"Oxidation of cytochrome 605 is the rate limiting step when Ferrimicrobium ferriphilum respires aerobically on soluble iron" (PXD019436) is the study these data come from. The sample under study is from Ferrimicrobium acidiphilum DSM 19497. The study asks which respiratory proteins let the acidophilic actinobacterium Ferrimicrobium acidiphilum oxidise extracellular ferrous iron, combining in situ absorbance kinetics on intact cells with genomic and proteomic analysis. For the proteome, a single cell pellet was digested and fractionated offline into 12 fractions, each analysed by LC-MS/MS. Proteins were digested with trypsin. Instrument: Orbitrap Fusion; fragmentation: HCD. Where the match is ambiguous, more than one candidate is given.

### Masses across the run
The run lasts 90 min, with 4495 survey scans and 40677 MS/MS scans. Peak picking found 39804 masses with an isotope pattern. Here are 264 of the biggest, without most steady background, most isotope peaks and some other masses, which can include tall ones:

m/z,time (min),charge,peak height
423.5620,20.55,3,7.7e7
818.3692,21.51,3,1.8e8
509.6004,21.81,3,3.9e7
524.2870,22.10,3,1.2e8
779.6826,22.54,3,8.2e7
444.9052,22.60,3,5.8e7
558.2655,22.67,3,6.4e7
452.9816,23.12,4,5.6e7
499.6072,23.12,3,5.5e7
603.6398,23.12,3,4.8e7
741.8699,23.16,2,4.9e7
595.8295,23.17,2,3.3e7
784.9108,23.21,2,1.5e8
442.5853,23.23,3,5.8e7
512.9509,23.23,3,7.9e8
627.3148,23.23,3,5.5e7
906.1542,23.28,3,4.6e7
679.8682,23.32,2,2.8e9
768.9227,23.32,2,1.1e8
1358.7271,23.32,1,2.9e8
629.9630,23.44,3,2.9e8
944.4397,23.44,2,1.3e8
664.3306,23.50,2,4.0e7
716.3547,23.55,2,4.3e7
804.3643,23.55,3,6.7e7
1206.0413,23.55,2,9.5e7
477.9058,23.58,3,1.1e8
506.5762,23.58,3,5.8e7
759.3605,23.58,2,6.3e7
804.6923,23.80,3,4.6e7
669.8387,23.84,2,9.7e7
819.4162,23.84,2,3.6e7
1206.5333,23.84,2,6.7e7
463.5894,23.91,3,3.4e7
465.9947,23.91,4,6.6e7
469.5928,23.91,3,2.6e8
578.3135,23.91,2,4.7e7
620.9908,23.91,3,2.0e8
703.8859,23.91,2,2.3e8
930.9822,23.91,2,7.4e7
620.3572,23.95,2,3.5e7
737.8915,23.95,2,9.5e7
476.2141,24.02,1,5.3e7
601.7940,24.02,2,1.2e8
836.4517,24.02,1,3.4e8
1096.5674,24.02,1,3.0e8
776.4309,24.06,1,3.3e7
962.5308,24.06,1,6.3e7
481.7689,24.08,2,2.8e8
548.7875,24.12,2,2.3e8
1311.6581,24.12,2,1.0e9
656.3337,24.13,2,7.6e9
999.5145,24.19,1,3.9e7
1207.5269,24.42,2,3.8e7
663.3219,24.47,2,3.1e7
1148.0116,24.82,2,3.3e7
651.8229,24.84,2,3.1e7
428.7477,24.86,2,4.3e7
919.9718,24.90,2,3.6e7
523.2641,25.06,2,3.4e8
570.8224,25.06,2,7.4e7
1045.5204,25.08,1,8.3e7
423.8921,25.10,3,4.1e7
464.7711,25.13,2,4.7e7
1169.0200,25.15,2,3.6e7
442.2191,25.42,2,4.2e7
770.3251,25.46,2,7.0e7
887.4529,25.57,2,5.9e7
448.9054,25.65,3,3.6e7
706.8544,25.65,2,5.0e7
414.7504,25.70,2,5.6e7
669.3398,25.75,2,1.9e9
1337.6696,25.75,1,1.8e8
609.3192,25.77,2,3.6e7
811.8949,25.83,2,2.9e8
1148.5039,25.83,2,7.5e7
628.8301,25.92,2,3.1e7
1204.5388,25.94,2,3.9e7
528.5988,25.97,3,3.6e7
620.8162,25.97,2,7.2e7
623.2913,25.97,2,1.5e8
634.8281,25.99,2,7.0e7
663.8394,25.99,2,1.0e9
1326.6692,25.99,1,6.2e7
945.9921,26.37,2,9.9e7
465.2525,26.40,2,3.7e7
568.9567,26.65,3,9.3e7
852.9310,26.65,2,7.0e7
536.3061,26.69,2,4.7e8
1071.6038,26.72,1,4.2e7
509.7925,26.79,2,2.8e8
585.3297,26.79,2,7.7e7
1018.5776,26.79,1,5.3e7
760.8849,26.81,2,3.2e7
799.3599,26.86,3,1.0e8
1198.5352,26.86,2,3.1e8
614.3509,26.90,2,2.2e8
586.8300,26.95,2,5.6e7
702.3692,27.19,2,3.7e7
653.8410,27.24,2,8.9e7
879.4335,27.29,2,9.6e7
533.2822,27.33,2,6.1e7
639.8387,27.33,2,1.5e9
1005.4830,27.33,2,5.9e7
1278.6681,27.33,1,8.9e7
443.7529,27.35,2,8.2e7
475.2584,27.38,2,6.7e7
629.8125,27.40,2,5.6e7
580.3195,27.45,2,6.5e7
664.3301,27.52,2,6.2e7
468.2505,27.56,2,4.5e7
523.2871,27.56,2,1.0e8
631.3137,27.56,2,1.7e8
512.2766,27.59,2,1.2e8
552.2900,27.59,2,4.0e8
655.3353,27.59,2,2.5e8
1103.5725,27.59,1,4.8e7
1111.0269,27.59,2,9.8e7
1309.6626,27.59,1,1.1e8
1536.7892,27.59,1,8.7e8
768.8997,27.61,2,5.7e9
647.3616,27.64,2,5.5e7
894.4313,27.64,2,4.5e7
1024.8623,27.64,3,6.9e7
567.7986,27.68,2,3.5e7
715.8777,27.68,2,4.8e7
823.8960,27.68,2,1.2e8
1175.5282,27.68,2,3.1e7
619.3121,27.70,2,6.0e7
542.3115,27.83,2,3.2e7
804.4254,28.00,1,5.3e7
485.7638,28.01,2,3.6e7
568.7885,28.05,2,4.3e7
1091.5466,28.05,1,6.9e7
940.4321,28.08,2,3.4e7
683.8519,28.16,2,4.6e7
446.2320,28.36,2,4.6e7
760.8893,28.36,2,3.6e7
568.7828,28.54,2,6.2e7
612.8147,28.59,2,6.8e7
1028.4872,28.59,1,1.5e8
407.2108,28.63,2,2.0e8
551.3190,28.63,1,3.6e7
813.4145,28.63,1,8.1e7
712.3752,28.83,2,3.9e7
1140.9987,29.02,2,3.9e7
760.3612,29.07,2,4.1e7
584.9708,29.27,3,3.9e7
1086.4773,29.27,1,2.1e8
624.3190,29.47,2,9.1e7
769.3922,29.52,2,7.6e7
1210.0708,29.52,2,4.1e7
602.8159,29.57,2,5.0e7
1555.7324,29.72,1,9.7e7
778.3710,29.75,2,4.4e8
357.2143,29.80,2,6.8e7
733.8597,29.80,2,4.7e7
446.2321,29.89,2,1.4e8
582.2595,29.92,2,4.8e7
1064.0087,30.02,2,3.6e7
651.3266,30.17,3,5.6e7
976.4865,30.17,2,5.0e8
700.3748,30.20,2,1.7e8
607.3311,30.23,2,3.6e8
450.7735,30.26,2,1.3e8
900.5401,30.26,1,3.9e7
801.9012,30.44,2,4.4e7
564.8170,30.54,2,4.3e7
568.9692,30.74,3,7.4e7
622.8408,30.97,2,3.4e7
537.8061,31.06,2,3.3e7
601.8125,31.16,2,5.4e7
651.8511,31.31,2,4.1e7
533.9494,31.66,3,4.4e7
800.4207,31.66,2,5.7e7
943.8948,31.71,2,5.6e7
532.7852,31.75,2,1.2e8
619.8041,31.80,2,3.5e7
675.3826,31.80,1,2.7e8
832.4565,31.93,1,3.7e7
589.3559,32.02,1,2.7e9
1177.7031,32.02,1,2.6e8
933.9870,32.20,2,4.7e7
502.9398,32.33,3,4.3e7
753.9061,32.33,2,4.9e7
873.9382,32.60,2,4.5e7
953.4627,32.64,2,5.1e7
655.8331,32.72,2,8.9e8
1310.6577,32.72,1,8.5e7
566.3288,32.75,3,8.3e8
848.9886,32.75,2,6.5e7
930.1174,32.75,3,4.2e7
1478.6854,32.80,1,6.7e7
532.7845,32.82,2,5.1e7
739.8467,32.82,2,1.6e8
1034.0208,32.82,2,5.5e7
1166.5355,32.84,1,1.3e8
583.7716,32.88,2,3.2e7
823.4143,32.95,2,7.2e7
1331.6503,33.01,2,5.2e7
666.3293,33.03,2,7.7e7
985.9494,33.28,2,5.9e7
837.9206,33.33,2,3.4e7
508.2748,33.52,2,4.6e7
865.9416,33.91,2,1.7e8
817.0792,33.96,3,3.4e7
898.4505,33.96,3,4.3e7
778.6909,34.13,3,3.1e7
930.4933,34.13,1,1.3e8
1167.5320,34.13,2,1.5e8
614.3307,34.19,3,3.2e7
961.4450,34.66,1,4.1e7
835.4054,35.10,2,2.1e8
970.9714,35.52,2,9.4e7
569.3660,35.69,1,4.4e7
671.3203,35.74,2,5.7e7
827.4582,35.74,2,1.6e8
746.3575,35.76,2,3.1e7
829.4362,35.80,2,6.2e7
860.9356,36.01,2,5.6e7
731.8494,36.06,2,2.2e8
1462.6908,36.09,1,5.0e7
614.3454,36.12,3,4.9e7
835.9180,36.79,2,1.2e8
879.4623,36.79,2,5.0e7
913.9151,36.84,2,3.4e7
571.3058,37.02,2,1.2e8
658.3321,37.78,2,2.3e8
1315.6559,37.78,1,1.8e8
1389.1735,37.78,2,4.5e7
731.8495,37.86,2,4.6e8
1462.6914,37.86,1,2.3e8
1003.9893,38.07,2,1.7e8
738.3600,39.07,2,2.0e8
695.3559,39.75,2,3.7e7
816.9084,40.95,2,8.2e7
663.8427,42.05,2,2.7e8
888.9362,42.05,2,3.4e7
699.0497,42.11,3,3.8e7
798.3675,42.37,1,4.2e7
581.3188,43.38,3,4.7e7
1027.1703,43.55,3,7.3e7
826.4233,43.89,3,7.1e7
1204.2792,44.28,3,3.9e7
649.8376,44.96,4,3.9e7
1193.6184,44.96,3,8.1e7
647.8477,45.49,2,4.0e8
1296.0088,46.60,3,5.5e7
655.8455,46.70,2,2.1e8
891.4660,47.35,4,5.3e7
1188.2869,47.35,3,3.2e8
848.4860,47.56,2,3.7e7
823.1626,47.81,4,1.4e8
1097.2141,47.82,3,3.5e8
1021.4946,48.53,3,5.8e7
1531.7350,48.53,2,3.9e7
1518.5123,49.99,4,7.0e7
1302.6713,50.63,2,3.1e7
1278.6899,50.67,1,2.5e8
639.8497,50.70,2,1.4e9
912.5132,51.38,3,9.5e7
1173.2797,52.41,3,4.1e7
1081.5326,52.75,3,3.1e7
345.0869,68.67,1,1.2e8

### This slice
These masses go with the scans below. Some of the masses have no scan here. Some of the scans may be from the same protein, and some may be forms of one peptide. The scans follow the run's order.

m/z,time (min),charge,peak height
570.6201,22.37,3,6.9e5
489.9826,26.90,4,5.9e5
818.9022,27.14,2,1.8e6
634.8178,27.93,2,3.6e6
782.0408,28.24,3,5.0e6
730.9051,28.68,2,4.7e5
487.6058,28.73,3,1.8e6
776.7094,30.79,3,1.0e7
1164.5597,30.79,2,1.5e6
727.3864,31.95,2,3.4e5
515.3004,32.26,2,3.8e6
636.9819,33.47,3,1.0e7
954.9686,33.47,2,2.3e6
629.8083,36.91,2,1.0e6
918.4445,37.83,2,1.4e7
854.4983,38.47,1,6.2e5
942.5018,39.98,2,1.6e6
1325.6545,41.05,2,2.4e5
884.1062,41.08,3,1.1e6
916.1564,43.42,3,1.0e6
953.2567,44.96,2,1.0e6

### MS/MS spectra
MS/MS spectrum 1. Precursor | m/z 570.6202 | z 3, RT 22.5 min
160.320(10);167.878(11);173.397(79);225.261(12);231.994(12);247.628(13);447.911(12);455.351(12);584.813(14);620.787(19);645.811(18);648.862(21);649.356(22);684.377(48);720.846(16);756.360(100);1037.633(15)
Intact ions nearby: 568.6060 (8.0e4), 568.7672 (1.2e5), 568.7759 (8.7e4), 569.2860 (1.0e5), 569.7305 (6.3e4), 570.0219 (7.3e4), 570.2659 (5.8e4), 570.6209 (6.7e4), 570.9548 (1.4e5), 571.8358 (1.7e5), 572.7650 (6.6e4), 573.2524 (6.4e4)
Proposed peptide: VVALSGGYTRDEASER, 60% / something unlisted, 40%
Source protein: fructose-bisphosphate aldolase (fda1, A0A0D8FXD3), if the peptide is right
Matched peaks: y_11++ = 620.787 | y_13++ = 720.846 | y_14++ = 756.360

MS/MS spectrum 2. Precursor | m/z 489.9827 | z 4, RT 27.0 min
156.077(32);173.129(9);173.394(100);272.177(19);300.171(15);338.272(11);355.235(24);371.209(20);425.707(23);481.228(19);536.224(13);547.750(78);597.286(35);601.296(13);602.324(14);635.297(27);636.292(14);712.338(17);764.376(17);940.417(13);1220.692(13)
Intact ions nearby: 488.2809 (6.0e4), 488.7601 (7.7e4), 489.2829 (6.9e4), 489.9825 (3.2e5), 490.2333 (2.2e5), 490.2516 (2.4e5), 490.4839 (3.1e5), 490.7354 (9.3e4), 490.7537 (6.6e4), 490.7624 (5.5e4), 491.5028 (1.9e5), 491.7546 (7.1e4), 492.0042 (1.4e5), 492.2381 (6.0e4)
Proposed peptide: WLAYTEVDESKVDQHH, 99%
Source protein: Prolyl tripeptidyl peptidase (ptpA2, A0A0D8FVB9)
Matched peaks: y_1 = 156.077 | y_4 = 536.224 | y_5 = 635.297 | y_7++ = 425.707 | y_9++ = 547.750 | y_10++ = 597.286 | y_12++ = 712.338 | b_2 = 300.171 | b_3 = 371.209 | b_6 = 764.376 | b_15+++ = 601.296 | y_8-H2O++ = 481.228 | a_2 = 272.177

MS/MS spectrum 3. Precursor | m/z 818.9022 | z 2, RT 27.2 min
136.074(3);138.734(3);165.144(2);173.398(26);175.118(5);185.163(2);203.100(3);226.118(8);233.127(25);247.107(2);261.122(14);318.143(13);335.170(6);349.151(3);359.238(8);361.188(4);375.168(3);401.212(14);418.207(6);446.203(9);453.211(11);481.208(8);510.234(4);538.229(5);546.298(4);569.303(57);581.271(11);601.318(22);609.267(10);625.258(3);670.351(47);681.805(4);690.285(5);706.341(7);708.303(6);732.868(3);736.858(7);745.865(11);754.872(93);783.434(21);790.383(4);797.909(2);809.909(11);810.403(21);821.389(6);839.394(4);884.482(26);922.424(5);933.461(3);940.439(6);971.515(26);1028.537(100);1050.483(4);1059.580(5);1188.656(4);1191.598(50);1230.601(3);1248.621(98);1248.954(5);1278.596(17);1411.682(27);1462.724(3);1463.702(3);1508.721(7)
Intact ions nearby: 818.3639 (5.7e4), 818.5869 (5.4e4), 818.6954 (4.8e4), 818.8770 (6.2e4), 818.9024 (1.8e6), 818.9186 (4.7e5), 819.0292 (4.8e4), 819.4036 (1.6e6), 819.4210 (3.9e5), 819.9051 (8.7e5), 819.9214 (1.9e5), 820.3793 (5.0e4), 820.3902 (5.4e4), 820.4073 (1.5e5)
Proposed peptide: GAPYGYGSTITPAPER, 99%
Source protein: Gamma-glutamylputrescine oxidoreductase (puuB1, A0A0D8FYB6)
Matched peaks: y_1 = 175.118 | y_3 = 401.212 | y_5 = 569.303 | y_6 = 670.351 | y_7 = 783.434 | y_8 = 884.482 | y_9 = 971.515 | y_10 = 1028.537 | y_11 = 1191.598 | y_12 = 1248.621 | y_13 = 1411.682 | y_13++ = 706.341 | y_14 = 1508.721 | y_14++ = 754.872 | y_15++ = 790.383 | b_3 = 226.118 | b_5 = 446.203 | b_6 = 609.267 | y_12-H2O = 1230.601 | y_14-H2O++ = 745.865 | b_11-H2O = 1050.483 | a_5 = 418.207 | a_6 = 581.271 | internal PY-CO = 233.127 | internal PY = 261.122 | internal PYG = 318.143 | internal PYGY = 481.208 | internal PYGYG = 538.229 | internal PYGYGS = 625.258 | immonium Y = 136.074

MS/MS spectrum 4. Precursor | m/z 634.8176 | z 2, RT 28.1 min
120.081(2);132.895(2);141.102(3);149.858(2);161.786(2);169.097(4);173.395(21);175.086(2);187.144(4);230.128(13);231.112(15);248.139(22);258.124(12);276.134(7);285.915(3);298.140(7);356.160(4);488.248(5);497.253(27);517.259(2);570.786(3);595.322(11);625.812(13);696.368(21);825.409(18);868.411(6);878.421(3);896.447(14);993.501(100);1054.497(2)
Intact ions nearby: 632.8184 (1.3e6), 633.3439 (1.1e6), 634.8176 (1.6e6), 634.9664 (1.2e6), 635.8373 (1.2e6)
Proposed peptide: QFPAETGIYSR, 99%
Source protein: HicB-like antitoxin of toxin-antitoxin system domain-containing protein (FEAC_13930, A0A0D8FUV5)
Matched peaks: y_5 = 595.322 | y_6 = 696.368 | y_7 = 825.409 | y_8 = 896.447 | y_9 = 993.501 | y_9++ = 497.253 | y_10++ = 570.786 | b_2 = 276.134 | y_9-H2O++ = 488.248 | b_2-H2O = 258.124 | b_3-NH3 = 356.160 | a_2 = 248.139 | precursor-H2O++ = 625.812 | internal PA-CO = 141.102 | internal PA = 169.097 | internal PAE = 298.140 | immonium F = 120.081

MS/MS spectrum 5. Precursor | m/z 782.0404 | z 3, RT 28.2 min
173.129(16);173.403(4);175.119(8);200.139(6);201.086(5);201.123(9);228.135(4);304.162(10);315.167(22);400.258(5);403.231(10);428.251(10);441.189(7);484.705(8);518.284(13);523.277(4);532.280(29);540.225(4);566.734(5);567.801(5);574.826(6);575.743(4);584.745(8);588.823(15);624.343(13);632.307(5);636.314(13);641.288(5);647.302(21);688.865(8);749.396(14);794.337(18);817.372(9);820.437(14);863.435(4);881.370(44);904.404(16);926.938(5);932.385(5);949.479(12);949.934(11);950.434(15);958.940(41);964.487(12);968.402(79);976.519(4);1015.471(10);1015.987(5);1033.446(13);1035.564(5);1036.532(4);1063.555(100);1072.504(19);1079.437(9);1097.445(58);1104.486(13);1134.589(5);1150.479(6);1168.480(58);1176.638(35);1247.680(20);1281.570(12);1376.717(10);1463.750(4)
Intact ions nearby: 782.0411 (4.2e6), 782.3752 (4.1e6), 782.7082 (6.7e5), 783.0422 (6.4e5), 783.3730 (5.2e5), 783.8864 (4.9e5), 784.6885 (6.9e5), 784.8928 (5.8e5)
Proposed peptide: SLNLPGHTSGVIAESSM(ox)DEVER, 99%
Source protein: Uncharacterized protein (FEAC_13850, A0A0D8FUC5)
Matched peaks: y_1 = 175.119 | y_2 = 304.162 | y_3 = 403.231 | y_5 = 647.302 | y_6 = 794.337 | y_7 = 881.370 | y_7++ = 441.189 | y_8 = 968.402 | y_8++ = 484.705 | y_9 = 1097.445 | y_10 = 1168.480 | y_10++ = 584.745 | y_11 = 1281.570 | y_11++ = 641.288 | y_18++ = 958.940 | y_20++ = 1072.504 | b_2 = 201.123 | b_3 = 315.167 | b_4 = 428.251 | b_8 = 820.437 | b_10 = 964.487 | b_11 = 1063.555 | b_12 = 1176.638 | b_12++ = 588.823 | b_13 = 1247.680 | b_13++ = 624.343 | b_14 = 1376.717 | b_14++ = 688.865 | b_15 = 1463.750 | y_7-CH4SO = 817.372 | y_8-CH4SO = 904.404 | y_9-CH4SO = 1033.446 | y_9-H2O = 1079.437 | y_9-H2O++ = 540.225 | y_10-CH4SO = 1104.486 | y_10-H2O = 1150.479 | y_10-H2O++ = 575.743 | y_18-CH4SO++ = 926.938 | y_18-H2O++ = 949.934 | y_18-NH3++ = 950.434 | b_11-H2O++ = 523.277 | a_2 = 173.129 | a_4 = 400.258 | a_11 = 1035.564 | internal LN-CO = 200.139 | internal AE = 201.086 | internal LN = 228.135

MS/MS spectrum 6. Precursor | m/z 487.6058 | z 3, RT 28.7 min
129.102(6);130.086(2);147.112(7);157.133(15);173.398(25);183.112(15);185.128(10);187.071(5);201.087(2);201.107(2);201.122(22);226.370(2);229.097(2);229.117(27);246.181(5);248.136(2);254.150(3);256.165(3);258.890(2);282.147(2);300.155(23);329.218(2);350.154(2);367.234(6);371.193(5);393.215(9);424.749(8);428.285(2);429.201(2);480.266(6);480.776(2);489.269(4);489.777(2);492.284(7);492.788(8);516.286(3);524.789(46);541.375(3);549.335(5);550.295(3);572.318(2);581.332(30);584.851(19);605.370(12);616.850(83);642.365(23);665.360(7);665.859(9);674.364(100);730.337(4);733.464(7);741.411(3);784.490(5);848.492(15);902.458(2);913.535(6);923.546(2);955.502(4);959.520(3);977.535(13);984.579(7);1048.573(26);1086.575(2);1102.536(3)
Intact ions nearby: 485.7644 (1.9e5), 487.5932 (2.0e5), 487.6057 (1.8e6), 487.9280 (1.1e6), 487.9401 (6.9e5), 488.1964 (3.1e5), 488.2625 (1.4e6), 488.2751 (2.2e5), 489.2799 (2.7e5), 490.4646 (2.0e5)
Proposed peptide: LDALAEDKLVM(ox)VK, 99%
Source protein: fructose-bisphosphate aldolase (fda1, A0A0D8FXD3)
Matched peaks: y_1 = 147.112 | y_2 = 246.181 | y_3 = 393.215 | y_4 = 492.284 | y_5 = 605.370 | y_6 = 733.464 | y_6++ = 367.234 | y_7 = 848.492 | y_7++ = 424.749 | y_8 = 977.535 | y_8++ = 489.269 | y_9 = 1048.573 | y_9++ = 524.789 | y_10++ = 581.332 | y_11++ = 616.850 | y_12++ = 674.364 | b_2 = 229.117 | b_3 = 300.155 | y_1-H2O = 129.102 | y_1-NH3 = 130.086 | y_3-CH4SO = 329.218 | y_4-CH4SO = 428.285 | y_5-CH4SO = 541.375 | y_7-CH4SO = 784.490 | y_8-CH4SO = 913.535 | y_8-H2O = 959.520 | y_8-H2O++ = 480.266 | y_9-CH4SO++ = 492.788 | y_10-CH4SO++ = 549.335 | y_11-CH4SO++ = 584.851 | y_12-CH4SO++ = 642.365 | y_12-H2O++ = 665.360 | b_3-H2O = 282.147 | a_2 = 201.122 | internal AL-CO = 157.133 | internal AL = 185.128 | internal DA = 187.071 | internal AE = 201.087 | internal ALA = 256.165 | internal DALA = 371.193 | internal LAED = 429.201 | y_12-H2O++ M+1 = 665.859

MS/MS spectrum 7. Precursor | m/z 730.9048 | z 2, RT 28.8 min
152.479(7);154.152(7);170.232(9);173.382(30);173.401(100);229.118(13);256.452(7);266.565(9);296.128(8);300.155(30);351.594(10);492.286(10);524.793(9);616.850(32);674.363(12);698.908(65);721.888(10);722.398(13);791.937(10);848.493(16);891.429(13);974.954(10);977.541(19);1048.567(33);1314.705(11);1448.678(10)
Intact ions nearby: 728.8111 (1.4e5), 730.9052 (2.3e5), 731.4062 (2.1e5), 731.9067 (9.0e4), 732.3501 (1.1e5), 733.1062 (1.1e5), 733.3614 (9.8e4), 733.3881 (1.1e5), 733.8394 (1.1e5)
The same neutral mass as scan 6, in a different charge state and at about the same time. Shared peaks include scan 6's b_3, y_4, y_7, y_8, y_9, y_9++, y_11++ and y_12++.
Proposed peptide: LDALAEDKLVM(ox)VK, 99%
Source protein: fructose-bisphosphate aldolase (fda1, A0A0D8FXD3)
Matched peaks: y_4 = 492.286 | y_7 = 848.493 | y_8 = 977.541 | y_9 = 1048.567 | y_9++ = 524.793 | y_11++ = 616.850 | y_12++ = 674.363 | b_2 = 229.118 | b_3 = 300.155 | b_12 = 1314.705 | precursor-CH4SO++ = 698.908 | precursor-NH3++ = 722.398

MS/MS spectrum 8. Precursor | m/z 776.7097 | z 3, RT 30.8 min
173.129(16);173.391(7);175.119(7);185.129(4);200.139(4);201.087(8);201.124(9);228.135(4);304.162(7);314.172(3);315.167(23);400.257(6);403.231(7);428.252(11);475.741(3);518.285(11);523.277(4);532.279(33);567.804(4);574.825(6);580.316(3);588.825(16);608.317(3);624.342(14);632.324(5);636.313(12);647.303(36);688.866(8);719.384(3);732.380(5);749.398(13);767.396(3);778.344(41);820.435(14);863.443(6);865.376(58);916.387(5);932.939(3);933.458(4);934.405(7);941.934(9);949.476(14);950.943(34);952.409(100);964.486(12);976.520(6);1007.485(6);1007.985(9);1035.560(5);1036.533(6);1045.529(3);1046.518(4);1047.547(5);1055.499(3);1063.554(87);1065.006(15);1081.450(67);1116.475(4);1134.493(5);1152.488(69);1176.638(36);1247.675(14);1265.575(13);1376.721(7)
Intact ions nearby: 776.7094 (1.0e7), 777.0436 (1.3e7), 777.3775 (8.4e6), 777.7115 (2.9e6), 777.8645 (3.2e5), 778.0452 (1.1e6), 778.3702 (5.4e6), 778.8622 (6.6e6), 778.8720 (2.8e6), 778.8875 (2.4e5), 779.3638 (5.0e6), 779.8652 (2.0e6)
Compared with scan 5, the neutral mass is about 15.99 Da lighter. Shared peaks include that scan's b_13, b_13++, b_14, b_14++, y_1, y_2, y_3 and y_5. Shifted by that mass: scan 5's y_6 to 778.344, y_7 to 865.376, y_8 to 952.409, y_9 to 1081.450, y_10 to 1152.488.
Proposed peptide: SLNLPGHTSGVIAESSMDEVER, 99%
Source protein: Uncharacterized protein (FEAC_13850, A0A0D8FUC5)
Matched peaks: y_1 = 175.119 | y_2 = 304.162 | y_3 = 403.231 | y_4 = 532.279 | y_5 = 647.303 | y_6 = 778.344 | y_7 = 865.376 | y_8 = 952.409 | y_9 = 1081.450 | y_10 = 1152.488 | y_11 = 1265.575 | y_18++ = 950.943 | y_19++ = 1007.485 | b_2 = 201.124 | b_3 = 315.167 | b_4 = 428.252 | b_7 = 719.384 | b_8 = 820.435 | b_10 = 964.486 | b_11 = 1063.554 | b_12 = 1176.638 | b_12++ = 588.825 | b_13 = 1247.675 | b_13++ = 624.342 | b_14 = 1376.721 | b_14++ = 688.866 | b_15++ = 732.380 | y_8-H2O = 934.405 | y_18-H2O++ = 941.934 | y_20-H2O++ = 1055.499 | b_11-NH3 = 1046.518 | b_11-H2O++ = 523.277 | b_12-NH3++ = 580.316 | a_2 = 173.129 | a_4 = 400.257 | a_11 = 1035.560 | internal IA = 185.129 | internal LN-CO = 200.139 | internal AE = 201.087 | internal LN = 228.135 | internal IAE = 314.172 | y_19++ M+1 = 1007.985

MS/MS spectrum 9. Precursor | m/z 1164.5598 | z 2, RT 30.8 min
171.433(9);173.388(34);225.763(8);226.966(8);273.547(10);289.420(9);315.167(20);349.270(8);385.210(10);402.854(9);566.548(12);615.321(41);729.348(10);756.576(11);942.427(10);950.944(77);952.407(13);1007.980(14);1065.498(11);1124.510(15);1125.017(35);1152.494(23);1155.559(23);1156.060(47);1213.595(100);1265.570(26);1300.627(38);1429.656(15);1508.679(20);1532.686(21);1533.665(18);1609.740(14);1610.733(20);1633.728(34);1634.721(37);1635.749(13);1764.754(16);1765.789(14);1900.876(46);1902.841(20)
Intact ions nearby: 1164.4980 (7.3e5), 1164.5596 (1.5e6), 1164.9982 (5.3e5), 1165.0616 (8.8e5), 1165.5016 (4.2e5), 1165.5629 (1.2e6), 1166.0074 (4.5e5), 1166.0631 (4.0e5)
Same neutral mass as scan 8, in a different charge state and at about the same time. The peaks in common include scan 8's b_3, y_8, y_10, y_11 and y_18++.
Proposed peptide: SLNLPGHTSGVIAESSMDEVER, 90%
Source protein: Uncharacterized protein (FEAC_13850, A0A0D8FUC5)
Matched peaks: y_8 = 952.407 | y_10 = 1152.494 | y_11 = 1265.570 | y_15 = 1609.740 | y_18 = 1900.876 | y_18++ = 950.944 | b_3 = 315.167 | y_18-NH3++ = 942.427 | precursor-H2O++ = 1155.559 | precursor-NH3++ = 1156.060 | y_15 M+1 = 1610.733

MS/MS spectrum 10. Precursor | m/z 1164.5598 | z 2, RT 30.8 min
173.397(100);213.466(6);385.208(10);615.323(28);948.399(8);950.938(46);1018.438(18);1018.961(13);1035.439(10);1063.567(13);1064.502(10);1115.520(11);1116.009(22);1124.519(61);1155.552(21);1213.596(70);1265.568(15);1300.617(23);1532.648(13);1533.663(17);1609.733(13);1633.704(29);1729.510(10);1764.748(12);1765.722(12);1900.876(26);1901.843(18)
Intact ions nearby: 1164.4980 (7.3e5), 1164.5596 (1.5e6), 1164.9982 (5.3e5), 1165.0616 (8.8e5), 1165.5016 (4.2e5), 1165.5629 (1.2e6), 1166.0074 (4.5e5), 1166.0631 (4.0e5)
Same precursor as scan 9 and at about the same time. The peaks in common include scan 9's y_11, y_15, y_18 and y_18++.
Proposed peptide: SLNLPGHTSGVIAESSMDEVER, 60% / something unlisted, 40%
Source protein: Uncharacterized protein (FEAC_13850, A0A0D8FUC5), if the peptide is right
Matched peaks: y_11 = 1265.568 | y_15 = 1609.733 | y_18 = 1900.876 | y_18++ = 950.938 | y_20++ = 1064.502 | precursor-H2O++ = 1155.552

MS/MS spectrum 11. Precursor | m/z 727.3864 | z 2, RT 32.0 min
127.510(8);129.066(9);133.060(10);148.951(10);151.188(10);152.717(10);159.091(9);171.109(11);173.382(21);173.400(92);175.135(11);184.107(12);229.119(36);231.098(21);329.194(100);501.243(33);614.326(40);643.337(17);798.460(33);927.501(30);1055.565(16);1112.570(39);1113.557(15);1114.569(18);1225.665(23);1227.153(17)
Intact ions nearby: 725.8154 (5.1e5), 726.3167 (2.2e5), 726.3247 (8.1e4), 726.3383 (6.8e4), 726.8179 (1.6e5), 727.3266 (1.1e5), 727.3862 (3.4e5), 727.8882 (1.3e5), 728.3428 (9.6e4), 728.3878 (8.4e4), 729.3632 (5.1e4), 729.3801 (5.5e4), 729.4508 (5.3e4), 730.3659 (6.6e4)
Proposed peptide: VELGQEALLGDPGR, 99%
Source protein: Acyl-CoA dehydrogenase (mmgC1, A0A0D8FYY9)
Matched peaks: y_3 = 329.194 | y_5 = 501.243 | y_6 = 614.326 | y_8 = 798.460 | y_9 = 927.501 | y_10 = 1055.565 | y_11 = 1112.570 | y_12 = 1225.665 | b_2 = 229.119

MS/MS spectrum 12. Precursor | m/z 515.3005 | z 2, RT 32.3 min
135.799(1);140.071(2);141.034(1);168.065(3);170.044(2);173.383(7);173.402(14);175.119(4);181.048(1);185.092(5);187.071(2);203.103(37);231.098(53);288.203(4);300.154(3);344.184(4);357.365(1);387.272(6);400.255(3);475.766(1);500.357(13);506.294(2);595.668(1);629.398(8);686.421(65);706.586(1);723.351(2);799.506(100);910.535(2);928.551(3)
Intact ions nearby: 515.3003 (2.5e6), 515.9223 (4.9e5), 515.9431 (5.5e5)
Proposed peptide: TQ(deam)LGELVIR, 99%
Source protein: Prolyl tripeptidyl peptidase (ptpA2, A0A0D8FVB9)
Matched peaks: y_1 = 175.119 | y_2 = 288.203 | y_3 = 387.272 | y_4 = 500.357 | y_5 = 629.398 | y_6 = 686.421 | y_7 = 799.506 | y_7++ = 400.255 | y_8 = 928.551 | b_2 = 231.098 | b_3 = 344.184 | y_8-H2O = 910.535 | a_2 = 203.103 | precursor-H2O++ = 506.294 | internal GE = 187.071 | internal Q(deam)LG = 300.154

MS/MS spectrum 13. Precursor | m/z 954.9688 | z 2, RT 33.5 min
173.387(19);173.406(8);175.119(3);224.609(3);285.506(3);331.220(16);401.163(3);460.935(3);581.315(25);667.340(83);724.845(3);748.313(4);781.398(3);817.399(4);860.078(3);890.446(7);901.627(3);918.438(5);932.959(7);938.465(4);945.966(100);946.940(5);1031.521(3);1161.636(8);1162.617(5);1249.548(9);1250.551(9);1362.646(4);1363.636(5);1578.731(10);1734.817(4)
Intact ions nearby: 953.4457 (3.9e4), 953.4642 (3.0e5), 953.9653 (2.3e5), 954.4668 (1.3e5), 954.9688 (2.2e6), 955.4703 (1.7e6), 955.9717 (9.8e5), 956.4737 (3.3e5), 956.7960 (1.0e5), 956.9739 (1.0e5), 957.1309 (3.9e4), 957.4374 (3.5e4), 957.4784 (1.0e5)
Proposed peptide: EFAIDGDLLTTSEADRR, 90%
Source protein: Prolyl tripeptidyl peptidase (ptpA2, A0A0D8FVB9)
Matched peaks: y_1 = 175.119 | y_2 = 331.220 | y_10++ = 581.315 | y_12++ = 667.340 | y_13++ = 724.845 | y_14++ = 781.398 | y_16++ = 890.446 | b_7 = 748.313 | b_15 = 1578.731 | b_16 = 1734.817 | y_8-NH3 = 918.438 | y_9-NH3 = 1031.521 | precursor-H2O++ = 945.966

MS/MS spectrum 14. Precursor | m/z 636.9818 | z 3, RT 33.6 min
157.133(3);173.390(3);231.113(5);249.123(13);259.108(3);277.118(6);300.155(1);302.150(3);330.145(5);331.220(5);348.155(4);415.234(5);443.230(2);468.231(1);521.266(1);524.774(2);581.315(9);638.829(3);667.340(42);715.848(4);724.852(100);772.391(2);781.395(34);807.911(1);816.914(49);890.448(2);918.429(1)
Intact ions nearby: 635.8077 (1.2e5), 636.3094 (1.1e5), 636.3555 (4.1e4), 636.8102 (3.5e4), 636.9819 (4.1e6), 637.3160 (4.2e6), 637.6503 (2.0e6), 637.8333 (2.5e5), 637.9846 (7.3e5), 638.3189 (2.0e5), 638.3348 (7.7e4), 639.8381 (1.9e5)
Same neutral mass as scan 13, in a different charge state and at about the same time. Shared peaks include scan 13's y_2, y_10++, y_12++, y_13++, y_14++ and y_16++.
Proposed peptide: EFAIDGDLLTTSEADRR, 99%
Source protein: Prolyl tripeptidyl peptidase (ptpA2, A0A0D8FVB9)
Matched peaks: y_2 = 331.220 | y_8++ = 468.231 | y_9++ = 524.774 | y_10++ = 581.315 | y_11++ = 638.829 | y_12++ = 667.340 | y_13++ = 724.852 | y_14++ = 781.395 | y_14+++ = 521.266 | y_15++ = 816.914 | y_16++ = 890.448 | b_2 = 277.118 | b_3 = 348.155 | y_8-NH3 = 918.429 | y_13-H2O++ = 715.848 | y_14-H2O++ = 772.391 | y_15-H2O++ = 807.911 | b_2-H2O = 259.108 | b_3-H2O = 330.145 | b_4-H2O = 443.230 | a_2 = 249.123 | internal AID = 300.155

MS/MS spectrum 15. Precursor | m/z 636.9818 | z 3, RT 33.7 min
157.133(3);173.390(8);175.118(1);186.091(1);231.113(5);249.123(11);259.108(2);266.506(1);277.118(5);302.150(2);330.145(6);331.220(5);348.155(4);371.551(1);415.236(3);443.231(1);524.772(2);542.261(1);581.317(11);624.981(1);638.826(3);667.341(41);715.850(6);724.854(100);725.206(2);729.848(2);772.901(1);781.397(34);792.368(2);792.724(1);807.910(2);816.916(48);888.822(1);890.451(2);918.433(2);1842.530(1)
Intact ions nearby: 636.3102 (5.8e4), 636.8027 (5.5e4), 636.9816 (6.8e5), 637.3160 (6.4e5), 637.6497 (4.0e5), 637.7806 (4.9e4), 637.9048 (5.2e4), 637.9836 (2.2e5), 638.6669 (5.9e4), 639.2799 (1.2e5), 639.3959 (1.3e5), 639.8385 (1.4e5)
Same precursor as scan 14 and at about the same time. Shared peaks include that scan's y_9++, y_10++, y_11++, y_12++, y_13++, y_14++, y_15++ and y_16++.
Proposed peptide: EFAIDGDLLTTSEADRR, 99%
Source protein: Prolyl tripeptidyl peptidase (ptpA2, A0A0D8FVB9)
Matched peaks: y_1 = 175.118 | y_2 = 331.220 | y_9++ = 524.772 | y_10++ = 581.317 | y_11++ = 638.826 | y_12++ = 667.341 | y_13++ = 724.854 | y_14++ = 781.397 | y_15++ = 816.916 | y_16++ = 890.451 | b_2 = 277.118 | b_3 = 348.155 | y_8-NH3 = 918.433 | y_13-H2O++ = 715.850 | y_15-H2O++ = 807.910 | b_2-H2O = 259.108 | b_3-H2O = 330.145 | b_4-H2O = 443.231 | a_2 = 249.123

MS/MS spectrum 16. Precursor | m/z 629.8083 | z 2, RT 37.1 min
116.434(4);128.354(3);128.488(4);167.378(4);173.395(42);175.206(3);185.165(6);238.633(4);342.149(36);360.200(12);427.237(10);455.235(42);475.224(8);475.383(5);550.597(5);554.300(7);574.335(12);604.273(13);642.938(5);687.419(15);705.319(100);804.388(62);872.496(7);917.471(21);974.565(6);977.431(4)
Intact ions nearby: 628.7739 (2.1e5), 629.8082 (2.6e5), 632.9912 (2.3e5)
Proposed peptide: C(pyrocam)VVLVTEDGQR, 70% / something unlisted, 30%
Source protein: Putative sugar kinase YdjH (ydjH, A0A0D8FYT1), if the peptide is right
Matched peaks: y_3 = 360.200 | y_4 = 475.224 | y_5 = 604.273 | y_6 = 705.319 | y_7 = 804.388 | y_8 = 917.471 | b_3 = 342.149 | b_4 = 455.235 | b_5 = 554.300 | a_4 = 427.237

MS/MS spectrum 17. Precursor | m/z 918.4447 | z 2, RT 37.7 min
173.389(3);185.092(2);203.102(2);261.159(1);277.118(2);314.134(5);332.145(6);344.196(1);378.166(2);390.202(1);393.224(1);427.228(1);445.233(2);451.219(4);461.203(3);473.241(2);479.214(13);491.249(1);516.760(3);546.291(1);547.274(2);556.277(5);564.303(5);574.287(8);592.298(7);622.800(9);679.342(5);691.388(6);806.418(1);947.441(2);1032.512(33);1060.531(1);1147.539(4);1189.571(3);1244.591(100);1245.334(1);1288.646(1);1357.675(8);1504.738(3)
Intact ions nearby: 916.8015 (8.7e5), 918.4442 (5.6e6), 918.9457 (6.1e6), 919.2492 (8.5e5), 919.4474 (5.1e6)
Proposed peptide: TTEFLPDPEDGQLAFR, 99%
Source protein: TIGR04255 family protein (FEAC_19840, A0A0D8FTJ7)
Matched peaks: y_3 = 393.224 | y_6 = 691.388 | y_7 = 806.418 | y_9 = 1032.512 | y_9++ = 516.760 | y_10 = 1147.539 | y_11 = 1244.591 | y_11++ = 622.800 | y_12 = 1357.675 | y_12++ = 679.342 | y_13 = 1504.738 | b_2 = 203.102 | b_3 = 332.145 | b_4 = 479.214 | b_5 = 592.298 | b_2-H2O = 185.092 | b_3-H2O = 314.134 | b_4-H2O = 461.203 | b_5-H2O = 574.287 | a_4 = 451.219 | a_5 = 564.303 | internal FL = 261.159 | internal EF = 277.118 | internal TEF = 378.166 | internal EFL = 390.202 | internal FLPD = 473.241 | internal TEFL = 491.249

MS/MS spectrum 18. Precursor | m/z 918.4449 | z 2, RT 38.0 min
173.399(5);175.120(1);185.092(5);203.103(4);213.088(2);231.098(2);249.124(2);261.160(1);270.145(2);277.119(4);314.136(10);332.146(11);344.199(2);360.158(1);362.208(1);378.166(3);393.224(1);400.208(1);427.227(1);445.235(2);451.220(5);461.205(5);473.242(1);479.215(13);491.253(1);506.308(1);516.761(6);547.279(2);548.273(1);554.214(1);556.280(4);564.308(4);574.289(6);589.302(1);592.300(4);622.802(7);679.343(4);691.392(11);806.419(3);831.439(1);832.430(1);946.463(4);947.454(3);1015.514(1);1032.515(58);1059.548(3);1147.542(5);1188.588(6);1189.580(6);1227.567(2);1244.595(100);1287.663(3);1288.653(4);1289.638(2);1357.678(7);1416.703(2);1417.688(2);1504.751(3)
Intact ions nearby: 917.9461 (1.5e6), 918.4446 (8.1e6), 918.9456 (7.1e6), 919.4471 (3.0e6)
The same precursor as scan 17 and at about the same time. The peaks in common include that scan's y_9, y_9++, y_10, y_11, y_11++, y_12, y_12++ and y_13.
Proposed peptide: TTEFLPDPEDGQLAFR, 99%
Source protein: TIGR04255 family protein (FEAC_19840, A0A0D8FTJ7)
Matched peaks: y_1 = 175.120 | y_3 = 393.224 | y_4 = 506.308 | y_6 = 691.392 | y_7 = 806.419 | y_9 = 1032.515 | y_9++ = 516.761 | y_10 = 1147.542 | y_11 = 1244.595 | y_11++ = 622.802 | y_12 = 1357.678 | y_12++ = 679.343 | y_13 = 1504.751 | b_2 = 203.103 | b_3 = 332.146 | b_4 = 479.215 | b_5 = 592.300 | y_11-NH3 = 1227.567 | b_2-H2O = 185.092 | b_3-H2O = 314.136 | b_4-H2O = 461.205 | b_5-H2O = 574.289 | a_4 = 451.220 | a_5 = 564.308 | internal PD = 213.088 | internal TE = 231.098 | internal EF-CO = 249.124 | internal FL = 261.160 | internal EF = 277.119 | internal TEF-H2O = 360.158 | internal TEF = 378.166 | internal FLPD = 473.242 | internal TEFL = 491.253 | internal PDPED = 554.214

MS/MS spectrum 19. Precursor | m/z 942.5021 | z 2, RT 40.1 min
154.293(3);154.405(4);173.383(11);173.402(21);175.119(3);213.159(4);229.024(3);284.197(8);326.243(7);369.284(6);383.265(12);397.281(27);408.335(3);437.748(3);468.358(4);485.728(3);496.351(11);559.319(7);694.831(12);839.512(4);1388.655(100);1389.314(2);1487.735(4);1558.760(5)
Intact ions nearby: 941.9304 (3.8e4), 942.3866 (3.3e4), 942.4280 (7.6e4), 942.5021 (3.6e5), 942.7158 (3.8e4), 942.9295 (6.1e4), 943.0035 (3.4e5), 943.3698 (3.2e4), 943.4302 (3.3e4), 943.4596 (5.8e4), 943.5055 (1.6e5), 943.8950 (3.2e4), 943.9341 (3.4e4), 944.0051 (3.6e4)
Proposed peptide: LVLAVPSADETLEEELR, 90%
Source protein: Prolyl tripeptidyl peptidase (ptpA2, A0A0D8FVB9)
Matched peaks: y_1 = 175.119 | y_12 = 1388.655 | y_12++ = 694.831 | y_13 = 1487.735 | y_14 = 1558.760 | b_2 = 213.159 | b_3 = 326.243 | b_4 = 397.281 | b_5 = 496.351 | a_4 = 369.284 | internal VLA = 284.197 | internal VLAV = 383.265

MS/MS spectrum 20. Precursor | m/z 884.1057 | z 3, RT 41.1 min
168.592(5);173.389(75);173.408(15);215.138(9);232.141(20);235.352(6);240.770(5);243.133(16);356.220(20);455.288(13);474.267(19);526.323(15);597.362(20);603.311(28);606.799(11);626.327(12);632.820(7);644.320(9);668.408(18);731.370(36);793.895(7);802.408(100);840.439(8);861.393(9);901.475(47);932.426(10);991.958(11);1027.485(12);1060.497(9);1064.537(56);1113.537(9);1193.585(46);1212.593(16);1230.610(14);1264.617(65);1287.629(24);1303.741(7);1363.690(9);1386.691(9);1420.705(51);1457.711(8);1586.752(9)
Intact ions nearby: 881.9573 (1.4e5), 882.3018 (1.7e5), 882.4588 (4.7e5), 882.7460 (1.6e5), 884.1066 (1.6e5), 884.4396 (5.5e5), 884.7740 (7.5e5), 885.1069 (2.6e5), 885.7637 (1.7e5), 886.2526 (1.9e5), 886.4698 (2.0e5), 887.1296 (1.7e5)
Proposed peptide: EILVAAAGDGM(ox)SVGVAEYVAQEELGR, 95%
Source protein: Prolyl tripeptidyl peptidase (ptpA2, A0A0D8FVB9)
Matched peaks: y_2 = 232.141 | y_4 = 474.267 | y_5 = 603.311 | y_6 = 731.370 | y_7 = 802.408 | y_8 = 901.475 | y_9 = 1064.537 | y_10 = 1193.585 | y_11 = 1264.617 | y_11++ = 632.820 | y_12 = 1363.690 | y_13 = 1420.705 | y_19++ = 991.958 | y_20++ = 1027.485 | b_2 = 243.133 | b_3 = 356.220 | b_4 = 455.288 | b_5 = 526.323 | b_6 = 597.362 | b_7 = 668.408 | b_9 = 840.439 | b_13 = 1230.610 | b_14 = 1287.629 | b_15 = 1386.691 | b_16 = 1457.711 | b_17 = 1586.752 | b_12-H2O = 1113.537 | b_13-H2O = 1212.593 | a_2 = 215.138

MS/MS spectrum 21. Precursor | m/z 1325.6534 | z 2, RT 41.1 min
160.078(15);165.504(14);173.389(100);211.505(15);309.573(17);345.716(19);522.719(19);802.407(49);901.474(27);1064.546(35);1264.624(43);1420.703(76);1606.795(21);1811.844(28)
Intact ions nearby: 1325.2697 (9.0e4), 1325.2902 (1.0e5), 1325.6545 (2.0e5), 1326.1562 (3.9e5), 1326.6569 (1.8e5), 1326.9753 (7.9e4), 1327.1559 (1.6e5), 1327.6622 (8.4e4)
The same neutral mass as scan 20, at another charge and at about the same time. The peaks in common include that scan's y_7, y_8, y_9, y_11 and y_13.
Proposed peptide: EILVAAAGDGM(ox)SVGVAEYVAQEELGR, 60% / something unlisted, 40%
Source protein: Prolyl tripeptidyl peptidase (ptpA2, A0A0D8FVB9), if the peptide is right
Matched peaks: y_7 = 802.407 | y_8 = 901.474 | y_9 = 1064.546 | y_11 = 1264.624 | y_13 = 1420.703 | y_15 = 1606.795

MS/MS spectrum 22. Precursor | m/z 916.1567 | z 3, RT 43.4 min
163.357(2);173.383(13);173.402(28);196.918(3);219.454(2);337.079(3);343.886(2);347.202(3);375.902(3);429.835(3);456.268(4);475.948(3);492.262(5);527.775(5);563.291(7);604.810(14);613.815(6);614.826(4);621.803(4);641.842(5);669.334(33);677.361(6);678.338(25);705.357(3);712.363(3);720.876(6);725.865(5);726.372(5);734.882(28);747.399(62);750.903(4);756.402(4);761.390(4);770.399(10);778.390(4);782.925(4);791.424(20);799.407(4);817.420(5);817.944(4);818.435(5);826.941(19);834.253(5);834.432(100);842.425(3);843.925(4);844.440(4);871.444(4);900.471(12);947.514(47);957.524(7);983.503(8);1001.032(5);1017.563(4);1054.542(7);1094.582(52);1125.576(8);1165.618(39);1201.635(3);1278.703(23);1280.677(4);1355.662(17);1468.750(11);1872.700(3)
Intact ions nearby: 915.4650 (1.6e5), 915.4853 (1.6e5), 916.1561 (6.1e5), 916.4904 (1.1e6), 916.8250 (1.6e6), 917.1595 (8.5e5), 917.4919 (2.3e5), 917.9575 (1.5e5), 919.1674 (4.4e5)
Proposed peptide: IWRPSSNAAAATEIIAFLSPTTTTAR, 99%
Source protein: HicB-like antitoxin of toxin-antitoxin system domain-containing protein (FEAC_13930, A0A0D8FUV5)
Matched peaks: y_3 = 347.202 | y_7 = 747.399 | y_8 = 834.432 | y_9 = 947.514 | y_10 = 1094.582 | y_11 = 1165.618 | y_12 = 1278.703 | b_3 = 456.268 | b_9 = 983.503 | b_9++ = 492.262 | b_10 = 1054.542 | b_10++ = 527.775 | b_11 = 1125.576 | b_11++ = 563.291 | b_12++ = 613.815 | b_13 = 1355.662 | b_13++ = 678.338 | b_14 = 1468.750 | b_14++ = 734.882 | b_15++ = 791.424 | b_16++ = 826.941 | b_17++ = 900.471 | b_12-H2O++ = 604.810 | b_13-H2O++ = 669.334 | b_14-H2O++ = 725.865 | b_14-NH3++ = 726.372 | b_16-H2O++ = 817.944 | b_16-NH3++ = 818.435

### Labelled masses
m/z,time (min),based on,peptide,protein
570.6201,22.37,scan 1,VVALSGGYTRDEASER (uncertain),"fda1, if the peptide is right"
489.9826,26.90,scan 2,WLAYTEVDESKVDQHH,ptpA2
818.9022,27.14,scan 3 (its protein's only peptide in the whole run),GAPYGYGSTITPAPER,puuB1 (rests on one peptide)
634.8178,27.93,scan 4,QFPAETGIYSR,HicB-like antitoxin of toxin-antitoxin system domain-containing protein (A0A0D8FUV5)
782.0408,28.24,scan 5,SLNLPGHTSGVIAESSM(ox)DEVER,Uncharacterized protein (A0A0D8FUC5)
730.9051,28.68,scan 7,LDALAEDKLVM(ox)VK,fda1
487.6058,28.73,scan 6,LDALAEDKLVM(ox)VK,fda1
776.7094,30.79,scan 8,SLNLPGHTSGVIAESSMDEVER,Uncharacterized protein (A0A0D8FUC5)
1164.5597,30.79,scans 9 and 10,SLNLPGHTSGVIAESSMDEVER,Uncharacterized protein (A0A0D8FUC5)
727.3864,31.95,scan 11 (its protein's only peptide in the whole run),VELGQEALLGDPGR,mmgC1 (rests on one peptide)
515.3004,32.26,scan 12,TQ(deam)LGELVIR,ptpA2
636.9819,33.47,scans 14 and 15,EFAIDGDLLTTSEADRR,ptpA2
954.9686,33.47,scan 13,EFAIDGDLLTTSEADRR,ptpA2
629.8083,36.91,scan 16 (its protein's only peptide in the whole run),C(pyrocam)VVLVTEDGQR (uncertain),"ydjH, if the peptide is right (rests on one peptide)"
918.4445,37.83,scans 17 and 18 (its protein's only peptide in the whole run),TTEFLPDPEDGQLAFR,TIGR04255 family protein (A0A0D8FTJ7) (rests on one peptide)
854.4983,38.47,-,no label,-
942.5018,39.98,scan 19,LVLAVPSADETLEEELR,ptpA2
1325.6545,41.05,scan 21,EILVAAAGDGM(ox)SVGVAEYVAQEELGR (uncertain),"ptpA2, if the peptide is right"
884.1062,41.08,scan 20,EILVAAAGDGM(ox)SVGVAEYVAQEELGR,ptpA2
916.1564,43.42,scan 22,IWRPSSNAAAATEIIAFLSPTTTTAR,HicB-like antitoxin of toxin-antitoxin system domain-containing protein (A0A0D8FUV5)
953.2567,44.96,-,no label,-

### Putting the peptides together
- Scans 2, 12, 13, 14, 15, 19 and 20: 5 peptides of Prolyl tripeptidyl peptidase (ptpA2, A0A0D8FVB9). These scans cover residues 60-76, 154-179, 191-206, 309-325 and 339-347 of its 697 residues. Scan 21 may belong here too.
- Scans 4 and 22: 2 peptides of HicB-like antitoxin of toxin-antitoxin system domain-containing protein (FEAC_13930, A0A0D8FUV5). These scans cover residues 93-129 of its 355 residues.